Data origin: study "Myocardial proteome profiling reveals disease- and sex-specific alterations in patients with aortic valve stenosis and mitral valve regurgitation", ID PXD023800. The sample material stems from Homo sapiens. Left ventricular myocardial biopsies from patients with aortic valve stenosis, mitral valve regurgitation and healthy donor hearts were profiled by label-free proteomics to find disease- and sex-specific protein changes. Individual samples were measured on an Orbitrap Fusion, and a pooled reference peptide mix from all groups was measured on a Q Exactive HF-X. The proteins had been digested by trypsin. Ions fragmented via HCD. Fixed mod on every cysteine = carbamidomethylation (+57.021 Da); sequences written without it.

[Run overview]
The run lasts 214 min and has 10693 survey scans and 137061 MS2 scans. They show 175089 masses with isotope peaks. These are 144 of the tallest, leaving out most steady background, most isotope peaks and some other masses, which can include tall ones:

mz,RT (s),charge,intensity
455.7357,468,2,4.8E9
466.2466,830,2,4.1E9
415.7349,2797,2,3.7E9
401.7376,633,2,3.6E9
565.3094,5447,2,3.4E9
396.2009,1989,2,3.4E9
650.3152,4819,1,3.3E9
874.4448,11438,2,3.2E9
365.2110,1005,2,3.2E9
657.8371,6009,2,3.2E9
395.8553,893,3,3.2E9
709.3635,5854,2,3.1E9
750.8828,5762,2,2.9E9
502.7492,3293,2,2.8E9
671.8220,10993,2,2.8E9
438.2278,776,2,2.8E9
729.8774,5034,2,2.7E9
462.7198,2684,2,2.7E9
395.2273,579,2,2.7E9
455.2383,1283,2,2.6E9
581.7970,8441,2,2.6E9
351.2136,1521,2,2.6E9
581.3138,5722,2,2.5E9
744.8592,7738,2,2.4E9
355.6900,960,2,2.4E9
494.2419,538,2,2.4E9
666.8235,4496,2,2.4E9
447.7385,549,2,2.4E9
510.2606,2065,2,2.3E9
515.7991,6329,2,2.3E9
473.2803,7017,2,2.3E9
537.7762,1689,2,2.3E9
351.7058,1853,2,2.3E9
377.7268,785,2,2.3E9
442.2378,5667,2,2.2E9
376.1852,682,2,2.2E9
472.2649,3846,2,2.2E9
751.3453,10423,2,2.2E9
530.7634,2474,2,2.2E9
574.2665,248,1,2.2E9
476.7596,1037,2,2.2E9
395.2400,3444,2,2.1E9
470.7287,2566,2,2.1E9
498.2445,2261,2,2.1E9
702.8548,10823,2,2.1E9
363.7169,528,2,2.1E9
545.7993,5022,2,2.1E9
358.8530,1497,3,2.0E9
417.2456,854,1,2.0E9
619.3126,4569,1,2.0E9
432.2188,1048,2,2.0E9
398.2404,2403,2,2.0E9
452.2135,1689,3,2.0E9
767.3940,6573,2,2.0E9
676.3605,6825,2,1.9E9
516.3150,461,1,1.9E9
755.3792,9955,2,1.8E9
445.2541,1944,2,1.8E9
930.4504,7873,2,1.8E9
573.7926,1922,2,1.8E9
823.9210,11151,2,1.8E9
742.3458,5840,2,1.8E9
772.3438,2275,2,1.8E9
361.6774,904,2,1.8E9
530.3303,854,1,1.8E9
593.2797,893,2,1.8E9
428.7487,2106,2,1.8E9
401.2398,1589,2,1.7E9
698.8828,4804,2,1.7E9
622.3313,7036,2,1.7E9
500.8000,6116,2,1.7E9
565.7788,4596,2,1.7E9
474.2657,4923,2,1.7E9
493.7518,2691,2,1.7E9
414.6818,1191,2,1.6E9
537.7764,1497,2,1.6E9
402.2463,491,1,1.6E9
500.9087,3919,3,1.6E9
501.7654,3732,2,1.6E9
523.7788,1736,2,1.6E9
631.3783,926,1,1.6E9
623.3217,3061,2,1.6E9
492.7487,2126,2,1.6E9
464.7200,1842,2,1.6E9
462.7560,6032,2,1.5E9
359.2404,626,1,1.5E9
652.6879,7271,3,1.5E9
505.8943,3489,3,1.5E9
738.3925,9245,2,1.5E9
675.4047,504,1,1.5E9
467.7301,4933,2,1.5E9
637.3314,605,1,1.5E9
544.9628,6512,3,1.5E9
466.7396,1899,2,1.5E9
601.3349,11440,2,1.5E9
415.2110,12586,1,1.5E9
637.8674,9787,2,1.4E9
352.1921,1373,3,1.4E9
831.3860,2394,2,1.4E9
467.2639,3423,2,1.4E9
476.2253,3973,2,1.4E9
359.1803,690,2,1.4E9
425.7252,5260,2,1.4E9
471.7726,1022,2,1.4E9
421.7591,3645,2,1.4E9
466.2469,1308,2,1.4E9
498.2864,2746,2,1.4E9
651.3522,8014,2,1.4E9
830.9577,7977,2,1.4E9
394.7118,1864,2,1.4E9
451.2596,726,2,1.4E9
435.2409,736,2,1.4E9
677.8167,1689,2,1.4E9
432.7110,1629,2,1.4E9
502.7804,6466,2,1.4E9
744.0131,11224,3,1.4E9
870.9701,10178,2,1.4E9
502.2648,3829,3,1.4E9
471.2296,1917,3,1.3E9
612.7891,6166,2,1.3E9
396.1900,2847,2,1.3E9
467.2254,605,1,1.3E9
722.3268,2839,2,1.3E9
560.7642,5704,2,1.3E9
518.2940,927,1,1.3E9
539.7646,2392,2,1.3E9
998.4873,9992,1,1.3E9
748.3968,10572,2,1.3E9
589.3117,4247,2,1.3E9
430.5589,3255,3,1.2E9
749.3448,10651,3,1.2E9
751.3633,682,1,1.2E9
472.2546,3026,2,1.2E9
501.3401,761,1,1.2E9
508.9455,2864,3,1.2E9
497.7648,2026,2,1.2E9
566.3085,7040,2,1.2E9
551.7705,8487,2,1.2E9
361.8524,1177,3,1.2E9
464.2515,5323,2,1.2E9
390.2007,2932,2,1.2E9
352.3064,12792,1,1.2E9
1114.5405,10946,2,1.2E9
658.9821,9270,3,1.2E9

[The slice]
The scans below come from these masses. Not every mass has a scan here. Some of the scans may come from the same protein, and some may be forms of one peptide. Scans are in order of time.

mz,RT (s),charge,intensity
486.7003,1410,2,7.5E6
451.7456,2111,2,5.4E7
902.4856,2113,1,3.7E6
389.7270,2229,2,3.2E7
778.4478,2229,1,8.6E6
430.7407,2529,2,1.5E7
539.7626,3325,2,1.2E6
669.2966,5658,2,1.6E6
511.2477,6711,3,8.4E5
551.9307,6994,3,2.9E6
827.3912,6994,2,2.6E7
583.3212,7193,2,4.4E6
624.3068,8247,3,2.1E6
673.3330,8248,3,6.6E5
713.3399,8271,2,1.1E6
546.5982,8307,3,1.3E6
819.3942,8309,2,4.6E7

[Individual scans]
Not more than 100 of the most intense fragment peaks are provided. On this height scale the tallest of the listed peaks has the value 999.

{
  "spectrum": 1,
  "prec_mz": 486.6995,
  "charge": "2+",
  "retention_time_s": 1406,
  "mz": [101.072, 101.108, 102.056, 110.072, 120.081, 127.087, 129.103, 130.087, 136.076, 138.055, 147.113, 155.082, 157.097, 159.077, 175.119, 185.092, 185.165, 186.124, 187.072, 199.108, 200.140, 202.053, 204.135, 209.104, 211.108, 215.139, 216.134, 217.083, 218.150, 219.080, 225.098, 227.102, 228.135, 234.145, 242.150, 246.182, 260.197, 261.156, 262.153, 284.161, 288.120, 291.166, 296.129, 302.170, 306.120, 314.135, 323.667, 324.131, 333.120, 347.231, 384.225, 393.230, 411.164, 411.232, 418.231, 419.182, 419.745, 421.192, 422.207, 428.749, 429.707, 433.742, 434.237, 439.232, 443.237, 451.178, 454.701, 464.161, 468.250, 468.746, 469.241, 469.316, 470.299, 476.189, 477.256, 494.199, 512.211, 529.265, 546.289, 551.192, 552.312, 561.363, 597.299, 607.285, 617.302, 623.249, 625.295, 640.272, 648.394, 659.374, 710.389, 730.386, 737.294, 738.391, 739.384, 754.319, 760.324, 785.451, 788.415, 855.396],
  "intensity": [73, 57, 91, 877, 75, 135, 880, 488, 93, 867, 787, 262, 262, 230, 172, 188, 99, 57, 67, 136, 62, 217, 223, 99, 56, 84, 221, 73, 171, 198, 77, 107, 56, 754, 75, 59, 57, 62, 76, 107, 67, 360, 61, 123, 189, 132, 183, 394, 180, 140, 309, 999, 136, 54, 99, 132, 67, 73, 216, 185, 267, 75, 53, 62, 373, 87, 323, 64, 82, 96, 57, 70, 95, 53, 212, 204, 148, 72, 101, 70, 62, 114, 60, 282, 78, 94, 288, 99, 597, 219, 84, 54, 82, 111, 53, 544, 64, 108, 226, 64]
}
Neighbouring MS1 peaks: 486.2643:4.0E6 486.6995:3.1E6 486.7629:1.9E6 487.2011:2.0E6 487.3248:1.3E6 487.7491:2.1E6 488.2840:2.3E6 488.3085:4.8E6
Peak assignments: 147.113 = y1 +K | 204.135 = y2 +G | 291.166 = y3 +S | 422.207 = y4 +M | 640.272 = y5 +W[Dioxidation] | 754.319 = y6 +N | 451.178 = y7^2+ +M[Oxidation] | 219.080 = b2 +AM[Oxidation] | 333.120 = b3 +N | 551.192 = b4 +W[Dioxidation] | 129.103 = y1-H2O | 130.087 = y1-NH3 | 186.124 = y2-H2O | 623.249 = y5-NH3 | 737.294 = y6-NH3 | 419.182 = y7-CH4SO^2+ | 155.082 = b2-CH4SO | 454.701 = precursor-CH4SO^2+ | 101.108 = imm(K)
Sequences that fit:
1. AM[Oxidation]NW[Dioxidation]MSGK (prob. 90%)

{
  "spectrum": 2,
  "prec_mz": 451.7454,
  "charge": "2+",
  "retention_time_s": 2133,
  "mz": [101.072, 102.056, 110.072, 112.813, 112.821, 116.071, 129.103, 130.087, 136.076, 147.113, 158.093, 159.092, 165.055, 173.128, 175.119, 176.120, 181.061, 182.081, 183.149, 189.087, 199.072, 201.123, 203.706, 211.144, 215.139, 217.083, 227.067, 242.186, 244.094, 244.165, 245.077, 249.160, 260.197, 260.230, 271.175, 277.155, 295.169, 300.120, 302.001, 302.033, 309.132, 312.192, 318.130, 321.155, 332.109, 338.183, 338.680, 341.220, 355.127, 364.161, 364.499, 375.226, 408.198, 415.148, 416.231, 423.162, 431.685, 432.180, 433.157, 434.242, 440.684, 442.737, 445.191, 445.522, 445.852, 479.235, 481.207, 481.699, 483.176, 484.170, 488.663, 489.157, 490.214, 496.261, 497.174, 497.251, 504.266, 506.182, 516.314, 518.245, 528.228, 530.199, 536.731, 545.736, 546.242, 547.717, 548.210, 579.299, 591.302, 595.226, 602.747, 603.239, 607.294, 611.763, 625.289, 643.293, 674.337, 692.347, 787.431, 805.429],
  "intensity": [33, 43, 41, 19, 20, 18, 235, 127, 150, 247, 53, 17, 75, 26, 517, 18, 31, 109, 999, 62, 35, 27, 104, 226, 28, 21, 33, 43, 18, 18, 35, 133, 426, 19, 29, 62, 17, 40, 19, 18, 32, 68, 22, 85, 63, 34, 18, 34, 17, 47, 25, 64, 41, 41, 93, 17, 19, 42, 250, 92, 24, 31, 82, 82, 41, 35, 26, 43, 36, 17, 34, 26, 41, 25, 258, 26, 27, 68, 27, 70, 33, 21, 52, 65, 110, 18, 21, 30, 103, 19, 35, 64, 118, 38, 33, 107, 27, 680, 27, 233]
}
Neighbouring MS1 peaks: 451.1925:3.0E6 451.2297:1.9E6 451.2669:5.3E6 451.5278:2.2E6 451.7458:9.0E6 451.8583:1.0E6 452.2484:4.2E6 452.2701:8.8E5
Peak assignments: 147.113 = y1 +K | 260.197 = y2 +I | 375.226 = y3 +D | 504.266 = y4 +E | 591.302 = y5 +S | 692.347 = y6 +T | 805.429 = y7 +I | 211.144 = b2 +PI | 312.192 = b3 +T | 643.293 = b6 +SED | 129.103 = y1-H2O | 130.087 = y1-NH3 | 242.186 = y2-H2O | 674.337 = y6-H2O | 625.289 = b6-H2O | 183.149 = a2 | 442.737 = precursor-H2O^2+ | 189.087 = int(TS) | 199.072 = int(SE-H2O) | 215.139 = int(IT) | 217.083 = int(SE) | 227.067 = int(ED-H2O) | 245.077 = int(ED) | 300.120 = int(TSE-H2O) | 318.130 = int(TSE) | 332.109 = int(SED) | 433.157 = int(TSED) | 445.191 = int(SEDI) | 102.056 = imm(E)
Sequences that fit:
1. PITSEDIK (prob. 99%)

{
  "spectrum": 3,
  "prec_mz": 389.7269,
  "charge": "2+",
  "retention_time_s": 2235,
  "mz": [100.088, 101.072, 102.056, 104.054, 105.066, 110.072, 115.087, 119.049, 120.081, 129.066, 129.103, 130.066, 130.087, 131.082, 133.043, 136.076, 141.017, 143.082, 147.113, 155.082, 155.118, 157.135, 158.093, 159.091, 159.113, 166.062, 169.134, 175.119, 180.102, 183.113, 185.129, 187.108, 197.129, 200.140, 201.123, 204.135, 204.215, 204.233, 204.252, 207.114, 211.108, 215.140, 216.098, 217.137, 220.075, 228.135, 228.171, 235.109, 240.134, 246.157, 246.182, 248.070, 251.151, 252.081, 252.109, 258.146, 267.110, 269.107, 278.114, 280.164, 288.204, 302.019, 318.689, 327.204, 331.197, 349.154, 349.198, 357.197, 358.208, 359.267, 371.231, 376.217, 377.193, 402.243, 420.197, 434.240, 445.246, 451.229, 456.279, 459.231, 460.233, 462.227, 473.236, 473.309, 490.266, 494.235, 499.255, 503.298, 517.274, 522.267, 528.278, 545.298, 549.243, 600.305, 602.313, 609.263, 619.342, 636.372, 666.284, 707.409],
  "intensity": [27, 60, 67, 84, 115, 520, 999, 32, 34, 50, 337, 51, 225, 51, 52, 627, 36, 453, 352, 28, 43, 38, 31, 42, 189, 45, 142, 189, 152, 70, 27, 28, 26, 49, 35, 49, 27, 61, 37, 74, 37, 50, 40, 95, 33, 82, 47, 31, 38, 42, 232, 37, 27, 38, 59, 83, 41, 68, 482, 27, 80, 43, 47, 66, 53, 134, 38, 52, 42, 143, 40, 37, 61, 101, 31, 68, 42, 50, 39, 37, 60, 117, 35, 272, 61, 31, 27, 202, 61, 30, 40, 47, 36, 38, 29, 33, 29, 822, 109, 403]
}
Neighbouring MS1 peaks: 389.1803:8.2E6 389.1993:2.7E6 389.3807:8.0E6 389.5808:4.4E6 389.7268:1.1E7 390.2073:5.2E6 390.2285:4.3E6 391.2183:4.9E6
Peak assignments: 147.113 = y1 +K | 246.182 = y2 +V | 359.267 = y3 +L | 473.309 = y4 +N | 636.372 = y5 +Y | 318.689 = y5^2+ | 707.409 = y6 +A | 143.082 = b2 +AA | 129.103 = y1-H2O | 130.087 = y1-NH3 | 228.171 = y2-H2O | 456.279 = y4-NH3 | 619.342 = y5-NH3 | 115.087 = a2 | 200.140 = int(NL-CO) | 207.114 = int(AY-CO) | 228.135 = int(NL) | 235.109 = int(AY) | 278.114 = int(YN) | 327.204 = int(NLV) | 349.154 = int(AYN) | 490.266 = int(YNLV) | 136.076 = imm(Y)
Sequences that fit:
1. AAYNLVK (prob. 99%)

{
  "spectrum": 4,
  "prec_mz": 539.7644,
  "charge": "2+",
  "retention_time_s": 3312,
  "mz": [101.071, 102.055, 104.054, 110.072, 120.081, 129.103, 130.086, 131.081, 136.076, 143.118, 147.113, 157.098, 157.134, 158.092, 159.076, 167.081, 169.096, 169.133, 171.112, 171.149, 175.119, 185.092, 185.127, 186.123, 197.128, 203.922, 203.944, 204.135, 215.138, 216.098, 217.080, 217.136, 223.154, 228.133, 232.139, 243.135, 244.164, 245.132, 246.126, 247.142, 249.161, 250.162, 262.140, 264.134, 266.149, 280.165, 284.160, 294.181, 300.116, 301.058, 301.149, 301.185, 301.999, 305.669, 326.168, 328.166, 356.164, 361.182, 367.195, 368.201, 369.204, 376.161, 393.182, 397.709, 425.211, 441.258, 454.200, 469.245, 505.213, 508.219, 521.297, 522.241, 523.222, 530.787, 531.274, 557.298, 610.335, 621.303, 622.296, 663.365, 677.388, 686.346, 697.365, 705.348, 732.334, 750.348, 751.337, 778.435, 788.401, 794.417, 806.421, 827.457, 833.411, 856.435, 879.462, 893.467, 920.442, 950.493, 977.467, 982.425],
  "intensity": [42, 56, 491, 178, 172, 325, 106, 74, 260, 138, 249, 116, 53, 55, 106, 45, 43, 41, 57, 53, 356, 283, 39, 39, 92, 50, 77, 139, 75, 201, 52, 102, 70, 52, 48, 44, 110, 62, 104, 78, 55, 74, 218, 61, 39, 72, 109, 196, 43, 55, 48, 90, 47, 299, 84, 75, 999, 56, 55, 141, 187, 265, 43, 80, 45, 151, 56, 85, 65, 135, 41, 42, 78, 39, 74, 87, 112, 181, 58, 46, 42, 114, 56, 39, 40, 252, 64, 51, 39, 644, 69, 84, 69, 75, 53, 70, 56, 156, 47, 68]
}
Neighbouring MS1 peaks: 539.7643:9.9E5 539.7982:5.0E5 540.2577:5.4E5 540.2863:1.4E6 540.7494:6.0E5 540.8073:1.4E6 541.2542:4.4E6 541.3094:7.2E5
Peak assignments: 175.119 = y1 +R | 232.139 = y2 +G | 361.182 = y3 +E | 508.219 = y4 +M[Oxidation] | 621.303 = y5 +L | 750.348 = y6 +E | 920.442 = y8 +GL | 977.467 = y9 +G | 159.076 = b2 +TG | 216.098 = b3 +G | 158.092 = y1-NH3 | 686.346 = y6-CH4SO | 732.334 = y6-H2O | 131.081 = a2 | 102.055 = imm(E) | 104.054 = imm(M)
Sequences that fit:
1. TGGLELM[Oxidation]EGR (prob. 99%)

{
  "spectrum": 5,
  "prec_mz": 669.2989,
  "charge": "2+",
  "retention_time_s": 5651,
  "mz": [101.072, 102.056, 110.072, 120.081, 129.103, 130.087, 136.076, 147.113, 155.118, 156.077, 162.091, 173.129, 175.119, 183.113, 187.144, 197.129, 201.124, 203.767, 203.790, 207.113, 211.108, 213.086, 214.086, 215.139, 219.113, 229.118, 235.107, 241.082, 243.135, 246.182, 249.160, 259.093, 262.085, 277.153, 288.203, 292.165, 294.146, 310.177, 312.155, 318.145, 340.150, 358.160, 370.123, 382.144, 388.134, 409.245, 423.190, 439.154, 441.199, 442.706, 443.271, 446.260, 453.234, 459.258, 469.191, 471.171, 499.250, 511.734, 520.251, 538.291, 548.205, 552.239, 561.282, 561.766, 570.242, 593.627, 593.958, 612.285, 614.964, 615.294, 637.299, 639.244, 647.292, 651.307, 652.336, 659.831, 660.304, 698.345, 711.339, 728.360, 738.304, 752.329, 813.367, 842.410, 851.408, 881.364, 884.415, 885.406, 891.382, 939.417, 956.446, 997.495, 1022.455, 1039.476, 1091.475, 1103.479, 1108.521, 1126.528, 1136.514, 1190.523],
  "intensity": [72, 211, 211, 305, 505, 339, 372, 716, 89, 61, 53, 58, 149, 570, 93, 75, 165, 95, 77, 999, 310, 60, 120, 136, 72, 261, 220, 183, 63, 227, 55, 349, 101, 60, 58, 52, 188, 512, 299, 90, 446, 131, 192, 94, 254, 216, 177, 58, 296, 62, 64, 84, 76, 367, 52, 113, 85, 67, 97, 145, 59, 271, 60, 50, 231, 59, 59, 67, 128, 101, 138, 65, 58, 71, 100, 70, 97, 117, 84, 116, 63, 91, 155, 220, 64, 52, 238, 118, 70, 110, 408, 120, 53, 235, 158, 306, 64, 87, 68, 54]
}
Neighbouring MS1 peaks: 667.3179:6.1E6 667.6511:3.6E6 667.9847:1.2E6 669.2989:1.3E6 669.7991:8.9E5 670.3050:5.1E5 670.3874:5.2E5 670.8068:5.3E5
Peak assignments: 147.113 = y1 +K | 310.177 = y2 +Y | 409.245 = y3 +V | 538.291 = y4 +E | 728.360 = y5 +W[Trp->Kynurenin] | 842.410 = y6 +N | 956.446 = y7 +N | 1103.479 = y8 +M[Oxidation] | 552.239 = y8^2+ | 235.107 = b2 +SF | 382.144 = b3 +M[Oxidation] | 129.103 = y1-H2O | 130.087 = y1-NH3 | 292.165 = y2-H2O | 711.339 = y5-NH3 | 939.417 = y7-NH3 | 318.145 = b3-CH4SO | 207.113 = a2 | 637.299 = precursor-CH4SO^2+ | 102.056 = imm(E) | 120.081 = imm(F) | 136.076 = imm(Y)
Sequences that fit:
1. SFM[Oxidation]NNW[Trp->Kynurenin]EVYK (prob. 90%)

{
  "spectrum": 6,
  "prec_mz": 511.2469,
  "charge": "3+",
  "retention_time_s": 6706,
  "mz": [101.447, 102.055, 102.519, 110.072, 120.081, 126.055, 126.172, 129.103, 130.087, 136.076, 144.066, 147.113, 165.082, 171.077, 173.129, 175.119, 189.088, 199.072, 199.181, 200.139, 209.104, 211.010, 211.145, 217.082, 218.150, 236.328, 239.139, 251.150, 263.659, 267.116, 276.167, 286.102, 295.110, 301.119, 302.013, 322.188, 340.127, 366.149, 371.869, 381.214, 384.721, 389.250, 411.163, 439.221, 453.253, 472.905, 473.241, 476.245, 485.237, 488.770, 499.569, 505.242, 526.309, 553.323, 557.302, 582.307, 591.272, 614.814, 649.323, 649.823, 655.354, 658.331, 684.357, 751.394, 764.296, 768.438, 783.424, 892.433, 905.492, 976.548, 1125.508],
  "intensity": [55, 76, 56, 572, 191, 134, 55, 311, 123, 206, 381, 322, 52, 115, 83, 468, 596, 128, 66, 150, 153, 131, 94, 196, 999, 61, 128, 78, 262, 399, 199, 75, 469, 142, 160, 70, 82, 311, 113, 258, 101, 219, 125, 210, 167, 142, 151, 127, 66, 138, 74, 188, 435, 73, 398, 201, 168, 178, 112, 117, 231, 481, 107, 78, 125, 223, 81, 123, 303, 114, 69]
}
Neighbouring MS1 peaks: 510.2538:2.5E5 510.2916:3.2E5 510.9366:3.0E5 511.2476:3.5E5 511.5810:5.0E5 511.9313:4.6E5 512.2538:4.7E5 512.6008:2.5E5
Peak assignments: 175.119 = y1 +R | 276.167 = y2 +T | 389.250 = y3 +I | 526.309 = y4 +H | 263.659 = y4^2+ | 655.354 = y5 +E | 768.438 = y6 +L | 384.721 = y6^2+ | 905.492 = y7 +H | 453.253 = y7^2+ | 488.770 = y8^2+ +A | 557.302 = y9^2+ +H | 614.814 = y10^2+ +D | 658.331 = y11^2+ +S | 439.221 = y11^3+ | 472.905 = y12^3+ +T | 217.082 = b2 +DT | 764.296 = b7 | 649.323 = y11-H2O^2+ | 649.823 = y11-NH3^2+ | 199.072 = b2-H2O | 286.102 = b3-H2O | 189.088 = a2 | 505.242 = precursor-H2O^3+ | 209.104 = int(HA) | 251.150 = int(HL) | 322.188 = int(AHL) | 340.127 = int(SDH) | 411.163 = int(SDHA) | 102.055 = imm(E) | 110.072 = imm(H) | 473.241 = y12^3+ M+1
Sequences that fit:
1. DTSDHAHLEHITR (prob. 99%)

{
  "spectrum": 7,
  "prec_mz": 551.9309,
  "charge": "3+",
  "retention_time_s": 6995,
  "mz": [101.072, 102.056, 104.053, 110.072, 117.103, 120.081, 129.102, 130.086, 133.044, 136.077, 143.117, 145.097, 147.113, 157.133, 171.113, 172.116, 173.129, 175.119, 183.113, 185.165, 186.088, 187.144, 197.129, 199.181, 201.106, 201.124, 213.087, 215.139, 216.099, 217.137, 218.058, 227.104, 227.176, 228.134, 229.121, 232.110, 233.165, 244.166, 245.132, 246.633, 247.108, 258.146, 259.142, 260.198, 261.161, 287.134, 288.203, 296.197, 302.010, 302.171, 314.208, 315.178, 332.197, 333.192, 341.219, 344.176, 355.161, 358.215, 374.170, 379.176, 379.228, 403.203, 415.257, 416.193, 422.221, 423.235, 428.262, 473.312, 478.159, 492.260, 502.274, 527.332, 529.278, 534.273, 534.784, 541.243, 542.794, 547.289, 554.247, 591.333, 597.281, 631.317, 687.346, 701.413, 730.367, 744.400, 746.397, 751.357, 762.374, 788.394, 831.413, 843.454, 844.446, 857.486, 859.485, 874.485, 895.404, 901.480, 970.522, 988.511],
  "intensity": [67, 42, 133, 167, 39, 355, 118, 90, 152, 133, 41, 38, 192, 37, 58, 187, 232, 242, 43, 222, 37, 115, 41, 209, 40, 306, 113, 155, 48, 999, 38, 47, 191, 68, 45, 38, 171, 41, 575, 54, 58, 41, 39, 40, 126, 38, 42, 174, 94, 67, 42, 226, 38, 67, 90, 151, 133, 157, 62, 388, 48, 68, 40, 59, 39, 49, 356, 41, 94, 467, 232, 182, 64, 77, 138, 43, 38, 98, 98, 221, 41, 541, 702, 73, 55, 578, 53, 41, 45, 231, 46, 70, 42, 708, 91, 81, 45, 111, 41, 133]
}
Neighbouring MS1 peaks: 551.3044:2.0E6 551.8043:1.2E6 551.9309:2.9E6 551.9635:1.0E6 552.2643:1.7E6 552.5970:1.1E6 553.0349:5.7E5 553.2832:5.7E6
Peak assignments: 175.119 = y1 +R | 379.176 = y3 +GM[Oxidation] | 492.260 = y4 +L | 246.633 = y4^2+ | 591.333 = y5 +V | 751.357 = y6 +C | 895.404 = y8 +SG | 554.247 = y10^2+ +PD | 261.161 = b2 +IF | 332.197 = b3 +A | 547.289 = b5 +NT | 315.178 = y3-CH4SO | 428.262 = y4-CH4SO | 527.332 = y5-CH4SO | 831.413 = y8-CH4SO | 529.278 = b5-H2O | 233.165 = a2 | 104.053 = imm(M) | 120.081 = imm(F) | 133.044 = imm(C(cam))
Sequences that fit:
1. IFANTPDSGCVLGM[Oxidation]R (prob. 99%)

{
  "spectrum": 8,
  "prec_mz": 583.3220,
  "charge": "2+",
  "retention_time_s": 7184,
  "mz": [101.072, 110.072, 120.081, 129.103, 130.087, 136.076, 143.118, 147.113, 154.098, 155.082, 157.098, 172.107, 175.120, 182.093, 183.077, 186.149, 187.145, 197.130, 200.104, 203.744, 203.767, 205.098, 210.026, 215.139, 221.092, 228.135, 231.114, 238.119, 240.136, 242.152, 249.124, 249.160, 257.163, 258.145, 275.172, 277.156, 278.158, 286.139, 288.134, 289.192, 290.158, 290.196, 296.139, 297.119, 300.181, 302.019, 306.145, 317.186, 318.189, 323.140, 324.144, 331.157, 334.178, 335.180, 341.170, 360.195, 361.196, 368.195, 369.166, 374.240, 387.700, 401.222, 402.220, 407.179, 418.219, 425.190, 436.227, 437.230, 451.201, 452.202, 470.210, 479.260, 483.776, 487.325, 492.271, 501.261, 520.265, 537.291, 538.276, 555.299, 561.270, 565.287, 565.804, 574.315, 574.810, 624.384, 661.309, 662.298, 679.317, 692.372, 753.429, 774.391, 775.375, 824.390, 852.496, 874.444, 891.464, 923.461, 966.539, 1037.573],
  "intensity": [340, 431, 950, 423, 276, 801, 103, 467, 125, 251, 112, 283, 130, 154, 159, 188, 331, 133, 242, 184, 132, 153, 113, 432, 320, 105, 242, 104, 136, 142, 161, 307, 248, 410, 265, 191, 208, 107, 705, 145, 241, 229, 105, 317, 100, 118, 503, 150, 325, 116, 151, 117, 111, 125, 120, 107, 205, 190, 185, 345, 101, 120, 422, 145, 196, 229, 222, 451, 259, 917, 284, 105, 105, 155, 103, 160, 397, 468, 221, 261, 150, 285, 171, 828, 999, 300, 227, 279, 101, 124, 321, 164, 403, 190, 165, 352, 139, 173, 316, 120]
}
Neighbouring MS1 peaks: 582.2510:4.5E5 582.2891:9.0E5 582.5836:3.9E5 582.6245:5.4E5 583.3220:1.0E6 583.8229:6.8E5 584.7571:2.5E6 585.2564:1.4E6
Peak assignments: 147.113 = y1 +K | 275.172 = y2 +Q | 374.240 = y3 +V | 487.325 = y4 +L | 624.384 = y5 +H | 753.429 = y6 +E | 852.496 = y7 +V | 966.539 = y8 +N | 483.776 = y8^2+ | 1037.573 = y9 +A | 200.104 = b2 +QA | 679.317 = b6 | 891.464 = b8 +LV | 129.103 = y1-H2O | 130.087 = y1-NH3 | 257.163 = y2-H2O | 258.145 = y2-NH3 | 182.093 = b2-H2O | 183.077 = b2-NH3 | 296.139 = b3-H2O | 297.119 = b3-NH3 | 661.309 = b6-H2O | 662.298 = b6-NH3 | 331.157 = b6-H2O^2+ | 774.391 = b7-H2O | 775.375 = b7-NH3 | 387.700 = b7-H2O^2+ | 874.444 = b8-NH3 | 437.230 = b8-H2O^2+ | 501.261 = b9-H2O^2+ | 101.072 = a1 | 172.107 = a2 | 574.315 = precursor-H2O^2+ | 574.810 = precursor-NH3^2+ | 479.260 = int(VEHL) | 110.072 = imm(H)
Sequences that fit:
1. QANVEHLVQK (prob. 99%)

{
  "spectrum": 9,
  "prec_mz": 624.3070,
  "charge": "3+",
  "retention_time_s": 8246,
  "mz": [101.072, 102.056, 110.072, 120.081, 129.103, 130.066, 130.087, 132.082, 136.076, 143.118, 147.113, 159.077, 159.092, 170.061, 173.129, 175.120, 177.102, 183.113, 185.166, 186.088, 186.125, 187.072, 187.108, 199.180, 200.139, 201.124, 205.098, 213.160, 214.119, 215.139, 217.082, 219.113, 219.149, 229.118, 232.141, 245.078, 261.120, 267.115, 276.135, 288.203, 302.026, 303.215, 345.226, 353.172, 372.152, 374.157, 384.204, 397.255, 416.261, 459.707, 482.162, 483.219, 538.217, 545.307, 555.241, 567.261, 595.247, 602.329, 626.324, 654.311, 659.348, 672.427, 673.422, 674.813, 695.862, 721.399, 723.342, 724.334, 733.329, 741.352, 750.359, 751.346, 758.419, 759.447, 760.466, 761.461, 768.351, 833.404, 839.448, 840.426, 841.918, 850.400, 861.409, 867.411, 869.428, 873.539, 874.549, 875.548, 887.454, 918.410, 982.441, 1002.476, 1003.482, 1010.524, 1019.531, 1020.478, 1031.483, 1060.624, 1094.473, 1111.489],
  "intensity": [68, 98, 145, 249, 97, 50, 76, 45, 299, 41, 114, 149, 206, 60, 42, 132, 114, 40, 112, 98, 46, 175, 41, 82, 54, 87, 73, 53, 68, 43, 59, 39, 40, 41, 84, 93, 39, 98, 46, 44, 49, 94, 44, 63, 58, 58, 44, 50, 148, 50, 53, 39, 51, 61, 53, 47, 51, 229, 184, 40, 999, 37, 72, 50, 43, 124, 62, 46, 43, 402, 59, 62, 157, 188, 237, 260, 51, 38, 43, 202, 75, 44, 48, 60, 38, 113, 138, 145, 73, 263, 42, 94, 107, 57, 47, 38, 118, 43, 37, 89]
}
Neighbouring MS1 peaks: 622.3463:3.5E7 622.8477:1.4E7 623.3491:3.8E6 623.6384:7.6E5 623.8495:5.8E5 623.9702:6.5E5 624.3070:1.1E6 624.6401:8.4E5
Peak assignments: 147.113 = y1 +K | 397.255 = y3 +HI | 626.324 = y6 +GGD | 741.352 = y7 +D | 840.426 = y8 +V | 1010.524 = y10 +GL | 384.204 = b3 +FVH | 733.329 = b6 +EGY | 918.410 = b8 +QG | 459.707 = b8^2+ | 129.103 = y1-H2O | 130.087 = y1-NH3 | 723.342 = y7-H2O | 219.149 = a2 | 101.072 = imm(Q) | 102.056 = imm(E) | 110.072 = imm(H) | 120.081 = imm(F) | 136.076 = imm(Y)
Sequences that fit:
1. FVHEGYQGLVDGGDHIK (prob. 99%)

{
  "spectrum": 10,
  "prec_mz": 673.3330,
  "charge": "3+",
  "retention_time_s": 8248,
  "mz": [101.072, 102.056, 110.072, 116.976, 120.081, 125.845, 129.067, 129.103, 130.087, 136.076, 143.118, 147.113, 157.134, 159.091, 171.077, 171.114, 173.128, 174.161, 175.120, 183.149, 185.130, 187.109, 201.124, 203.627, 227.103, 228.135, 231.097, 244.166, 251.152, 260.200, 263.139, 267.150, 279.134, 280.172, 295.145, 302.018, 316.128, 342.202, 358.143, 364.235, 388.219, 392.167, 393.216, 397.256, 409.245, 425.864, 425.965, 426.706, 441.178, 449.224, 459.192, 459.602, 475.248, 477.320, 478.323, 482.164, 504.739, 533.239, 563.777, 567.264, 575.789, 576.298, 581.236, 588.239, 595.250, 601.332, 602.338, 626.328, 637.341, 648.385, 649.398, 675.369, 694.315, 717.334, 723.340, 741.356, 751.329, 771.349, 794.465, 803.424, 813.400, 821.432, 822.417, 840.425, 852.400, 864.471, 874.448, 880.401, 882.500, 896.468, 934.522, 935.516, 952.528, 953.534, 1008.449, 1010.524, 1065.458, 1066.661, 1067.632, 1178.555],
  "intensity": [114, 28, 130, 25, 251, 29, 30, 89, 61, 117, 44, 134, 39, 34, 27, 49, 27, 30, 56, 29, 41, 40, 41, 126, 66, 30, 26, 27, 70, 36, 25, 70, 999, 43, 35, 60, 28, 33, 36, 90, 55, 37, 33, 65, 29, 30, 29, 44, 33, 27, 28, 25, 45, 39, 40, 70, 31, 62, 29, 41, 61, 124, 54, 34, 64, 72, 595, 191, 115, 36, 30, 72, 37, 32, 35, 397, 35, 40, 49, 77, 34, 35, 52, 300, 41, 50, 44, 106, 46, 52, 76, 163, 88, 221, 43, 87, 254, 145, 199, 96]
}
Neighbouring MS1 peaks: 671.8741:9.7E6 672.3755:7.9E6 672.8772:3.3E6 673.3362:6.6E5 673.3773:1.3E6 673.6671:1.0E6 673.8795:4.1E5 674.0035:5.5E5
Relative to scan 9, this peptide measures about 147.08 Da heavier. Shared peaks include that scan's y1, y3, y6, y7, y8 and y10. Shifted by that mass, divided by the ion's charge: that scan's b6 to 880.401 (b7 here), b8^2+ to 533.239 (b9^2+ here).
Peak assignments: 147.113 = y1 +K | 260.200 = y2 +I | 397.256 = y3 +H | 626.328 = y6 +GGD | 741.356 = y7 +D | 840.425 = y8 +V | 1010.524 = y10 +GL | 295.145 = b2 +FF | 717.334 = b6 | 880.401 = b7 +Y | 1008.449 = b8 +Q | 504.739 = b8^2+ | 1065.458 = b9 +G | 533.239 = b9^2+ | 1178.555 = b10 +L | 129.103 = y1-H2O | 130.087 = y1-NH3 | 723.340 = y7-H2O | 822.417 = y8-H2O | 267.150 = a2 | 852.400 = a7 | 101.072 = imm(Q) | 102.056 = imm(E) | 110.072 = imm(H) | 120.081 = imm(F) | 136.076 = imm(Y)
Sequences that fit:
1. FFVHEGYQGLVDGGDHIK (prob. 99%)

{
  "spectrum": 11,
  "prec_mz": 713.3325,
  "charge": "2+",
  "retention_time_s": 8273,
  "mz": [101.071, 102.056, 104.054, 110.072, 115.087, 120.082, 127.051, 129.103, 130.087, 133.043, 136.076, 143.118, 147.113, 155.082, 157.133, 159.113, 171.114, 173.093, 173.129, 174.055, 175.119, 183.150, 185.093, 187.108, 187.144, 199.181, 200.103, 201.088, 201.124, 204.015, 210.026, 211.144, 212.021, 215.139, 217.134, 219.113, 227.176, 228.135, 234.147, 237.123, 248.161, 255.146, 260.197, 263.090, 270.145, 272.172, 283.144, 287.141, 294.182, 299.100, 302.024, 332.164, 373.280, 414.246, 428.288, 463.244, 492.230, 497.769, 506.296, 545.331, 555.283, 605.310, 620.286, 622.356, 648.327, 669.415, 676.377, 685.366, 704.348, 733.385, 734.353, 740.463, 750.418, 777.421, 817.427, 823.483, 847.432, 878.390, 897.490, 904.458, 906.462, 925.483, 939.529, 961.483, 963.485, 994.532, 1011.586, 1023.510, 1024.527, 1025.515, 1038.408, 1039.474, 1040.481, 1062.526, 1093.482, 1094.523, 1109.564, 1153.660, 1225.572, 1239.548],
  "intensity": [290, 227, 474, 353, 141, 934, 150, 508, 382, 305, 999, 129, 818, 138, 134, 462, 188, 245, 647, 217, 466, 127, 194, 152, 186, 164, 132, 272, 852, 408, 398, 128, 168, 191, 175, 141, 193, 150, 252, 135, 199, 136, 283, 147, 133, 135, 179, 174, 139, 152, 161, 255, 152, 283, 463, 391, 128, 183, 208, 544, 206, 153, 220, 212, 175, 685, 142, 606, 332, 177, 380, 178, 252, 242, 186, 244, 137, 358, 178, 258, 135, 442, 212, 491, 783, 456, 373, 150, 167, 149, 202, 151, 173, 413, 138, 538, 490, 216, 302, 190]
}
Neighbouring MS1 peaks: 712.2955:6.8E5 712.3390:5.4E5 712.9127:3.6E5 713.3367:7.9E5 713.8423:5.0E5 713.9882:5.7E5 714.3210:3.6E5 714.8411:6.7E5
Peak assignments: 175.119 = y1 +R | 492.230 = y4 +MEG | 605.310 = y5 +L | 734.353 = y6 +E | 847.432 = y7 +L | 904.458 = y8 +G | 961.483 = y9 +G | 1062.526 = y10 +T | 201.088 = b2 +EA | 102.056 = a1 | 173.093 = a2 | 104.054 = imm(M) | 136.076 = imm(Y)
Sequences that fit:
1. EAYTGGLELMEGR (prob. 90%)

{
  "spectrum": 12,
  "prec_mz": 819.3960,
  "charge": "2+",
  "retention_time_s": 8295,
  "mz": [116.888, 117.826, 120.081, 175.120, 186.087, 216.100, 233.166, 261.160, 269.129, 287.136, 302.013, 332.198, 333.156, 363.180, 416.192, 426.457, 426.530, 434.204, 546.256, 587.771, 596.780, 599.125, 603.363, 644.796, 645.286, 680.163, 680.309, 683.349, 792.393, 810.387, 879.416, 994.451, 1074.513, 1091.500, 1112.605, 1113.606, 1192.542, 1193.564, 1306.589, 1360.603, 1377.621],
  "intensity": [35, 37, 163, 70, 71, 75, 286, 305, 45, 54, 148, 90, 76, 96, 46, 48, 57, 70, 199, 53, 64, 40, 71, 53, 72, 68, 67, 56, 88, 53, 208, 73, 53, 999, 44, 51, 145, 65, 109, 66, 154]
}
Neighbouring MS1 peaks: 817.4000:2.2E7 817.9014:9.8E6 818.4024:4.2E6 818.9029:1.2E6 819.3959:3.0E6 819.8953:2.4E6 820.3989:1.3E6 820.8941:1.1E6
Compared with scan 7, the neutral mass is about 15.99 Da lighter. The peaks in common include scan 7's b2, b3 and y1. Shifted by that mass, divided by the ion's charge: that scan's y3 to 363.180, y8 to 879.416, y10^2+ to 546.256.
Peak assignments: 175.120 = y1 +R | 363.180 = y3 +GM | 792.393 = y7 | 879.416 = y8 +S | 994.451 = y9 +D | 1091.500 = y10 +P | 546.256 = y10^2+ | 1192.542 = y11 +T | 596.780 = y11^2+ | 1306.589 = y12 +N | 1377.621 = y13 +A | 261.160 = b2 +IF | 332.198 = b3 +A | 587.771 = y11-H2O^2+ | 644.796 = y12-H2O^2+ | 645.286 = y12-NH3^2+ | 1360.603 = y13-NH3 | 680.309 = y13-H2O^2+ | 233.166 = a2 | 810.387 = precursor-H2O^2+ | 186.087 = int(AN) | 216.100 = int(NT) | 287.136 = int(ANT) | 333.156 = int(FAN) | 434.204 = int(FANT) | 120.081 = imm(F)
Sequences that fit:
1. IFANTPDSGCVLGMR (prob. 99%)

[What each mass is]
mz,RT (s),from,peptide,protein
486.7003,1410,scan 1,AM[Oxidation]NW[Dioxidation]MSGK,PFKM
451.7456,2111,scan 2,PITSEDIK,PFKM
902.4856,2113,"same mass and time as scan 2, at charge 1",PITSEDIK,PFKM
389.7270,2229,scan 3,AAYNLVK,PFKM
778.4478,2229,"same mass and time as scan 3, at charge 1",AAYNLVK,PFKM
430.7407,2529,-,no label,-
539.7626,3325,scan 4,TGGLELM[Oxidation]EGR,PFKM
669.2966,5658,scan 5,SFM[Oxidation]NNW[Trp->Kynurenin]EVYK,PFKM
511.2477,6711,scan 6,DTSDHAHLEHITR,PFKM
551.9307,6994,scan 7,IFANTPDSGCVLGM[Oxidation]R,PFKM
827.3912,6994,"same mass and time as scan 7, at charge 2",IFANTPDSGCVLGM[Oxidation]R,PFKM
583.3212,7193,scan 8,QANVEHLVQK,PFKM
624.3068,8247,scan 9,FVHEGYQGLVDGGDHIK,PFKM
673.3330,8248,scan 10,FFVHEGYQGLVDGGDHIK,PFKM
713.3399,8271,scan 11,EAYTGGLELMEGR,PFKM
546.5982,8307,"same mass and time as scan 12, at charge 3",IFANTPDSGCVLGMR,PFKM
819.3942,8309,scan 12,IFANTPDSGCVLGMR,PFKM

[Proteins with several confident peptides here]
- Scans 1, 2, 3, 4, 5, 6, 7, 8, 9, 10, 11 and 12: 11 peptides of ATP-dependent 6-phosphofructokinase, muscle type (PFKM, P08237). These scans cover residues 49-66, 101-107, 273-280, 377-386, 500-512, 606-615, 683-690, 700-714 and 760-772 of its 780 residues.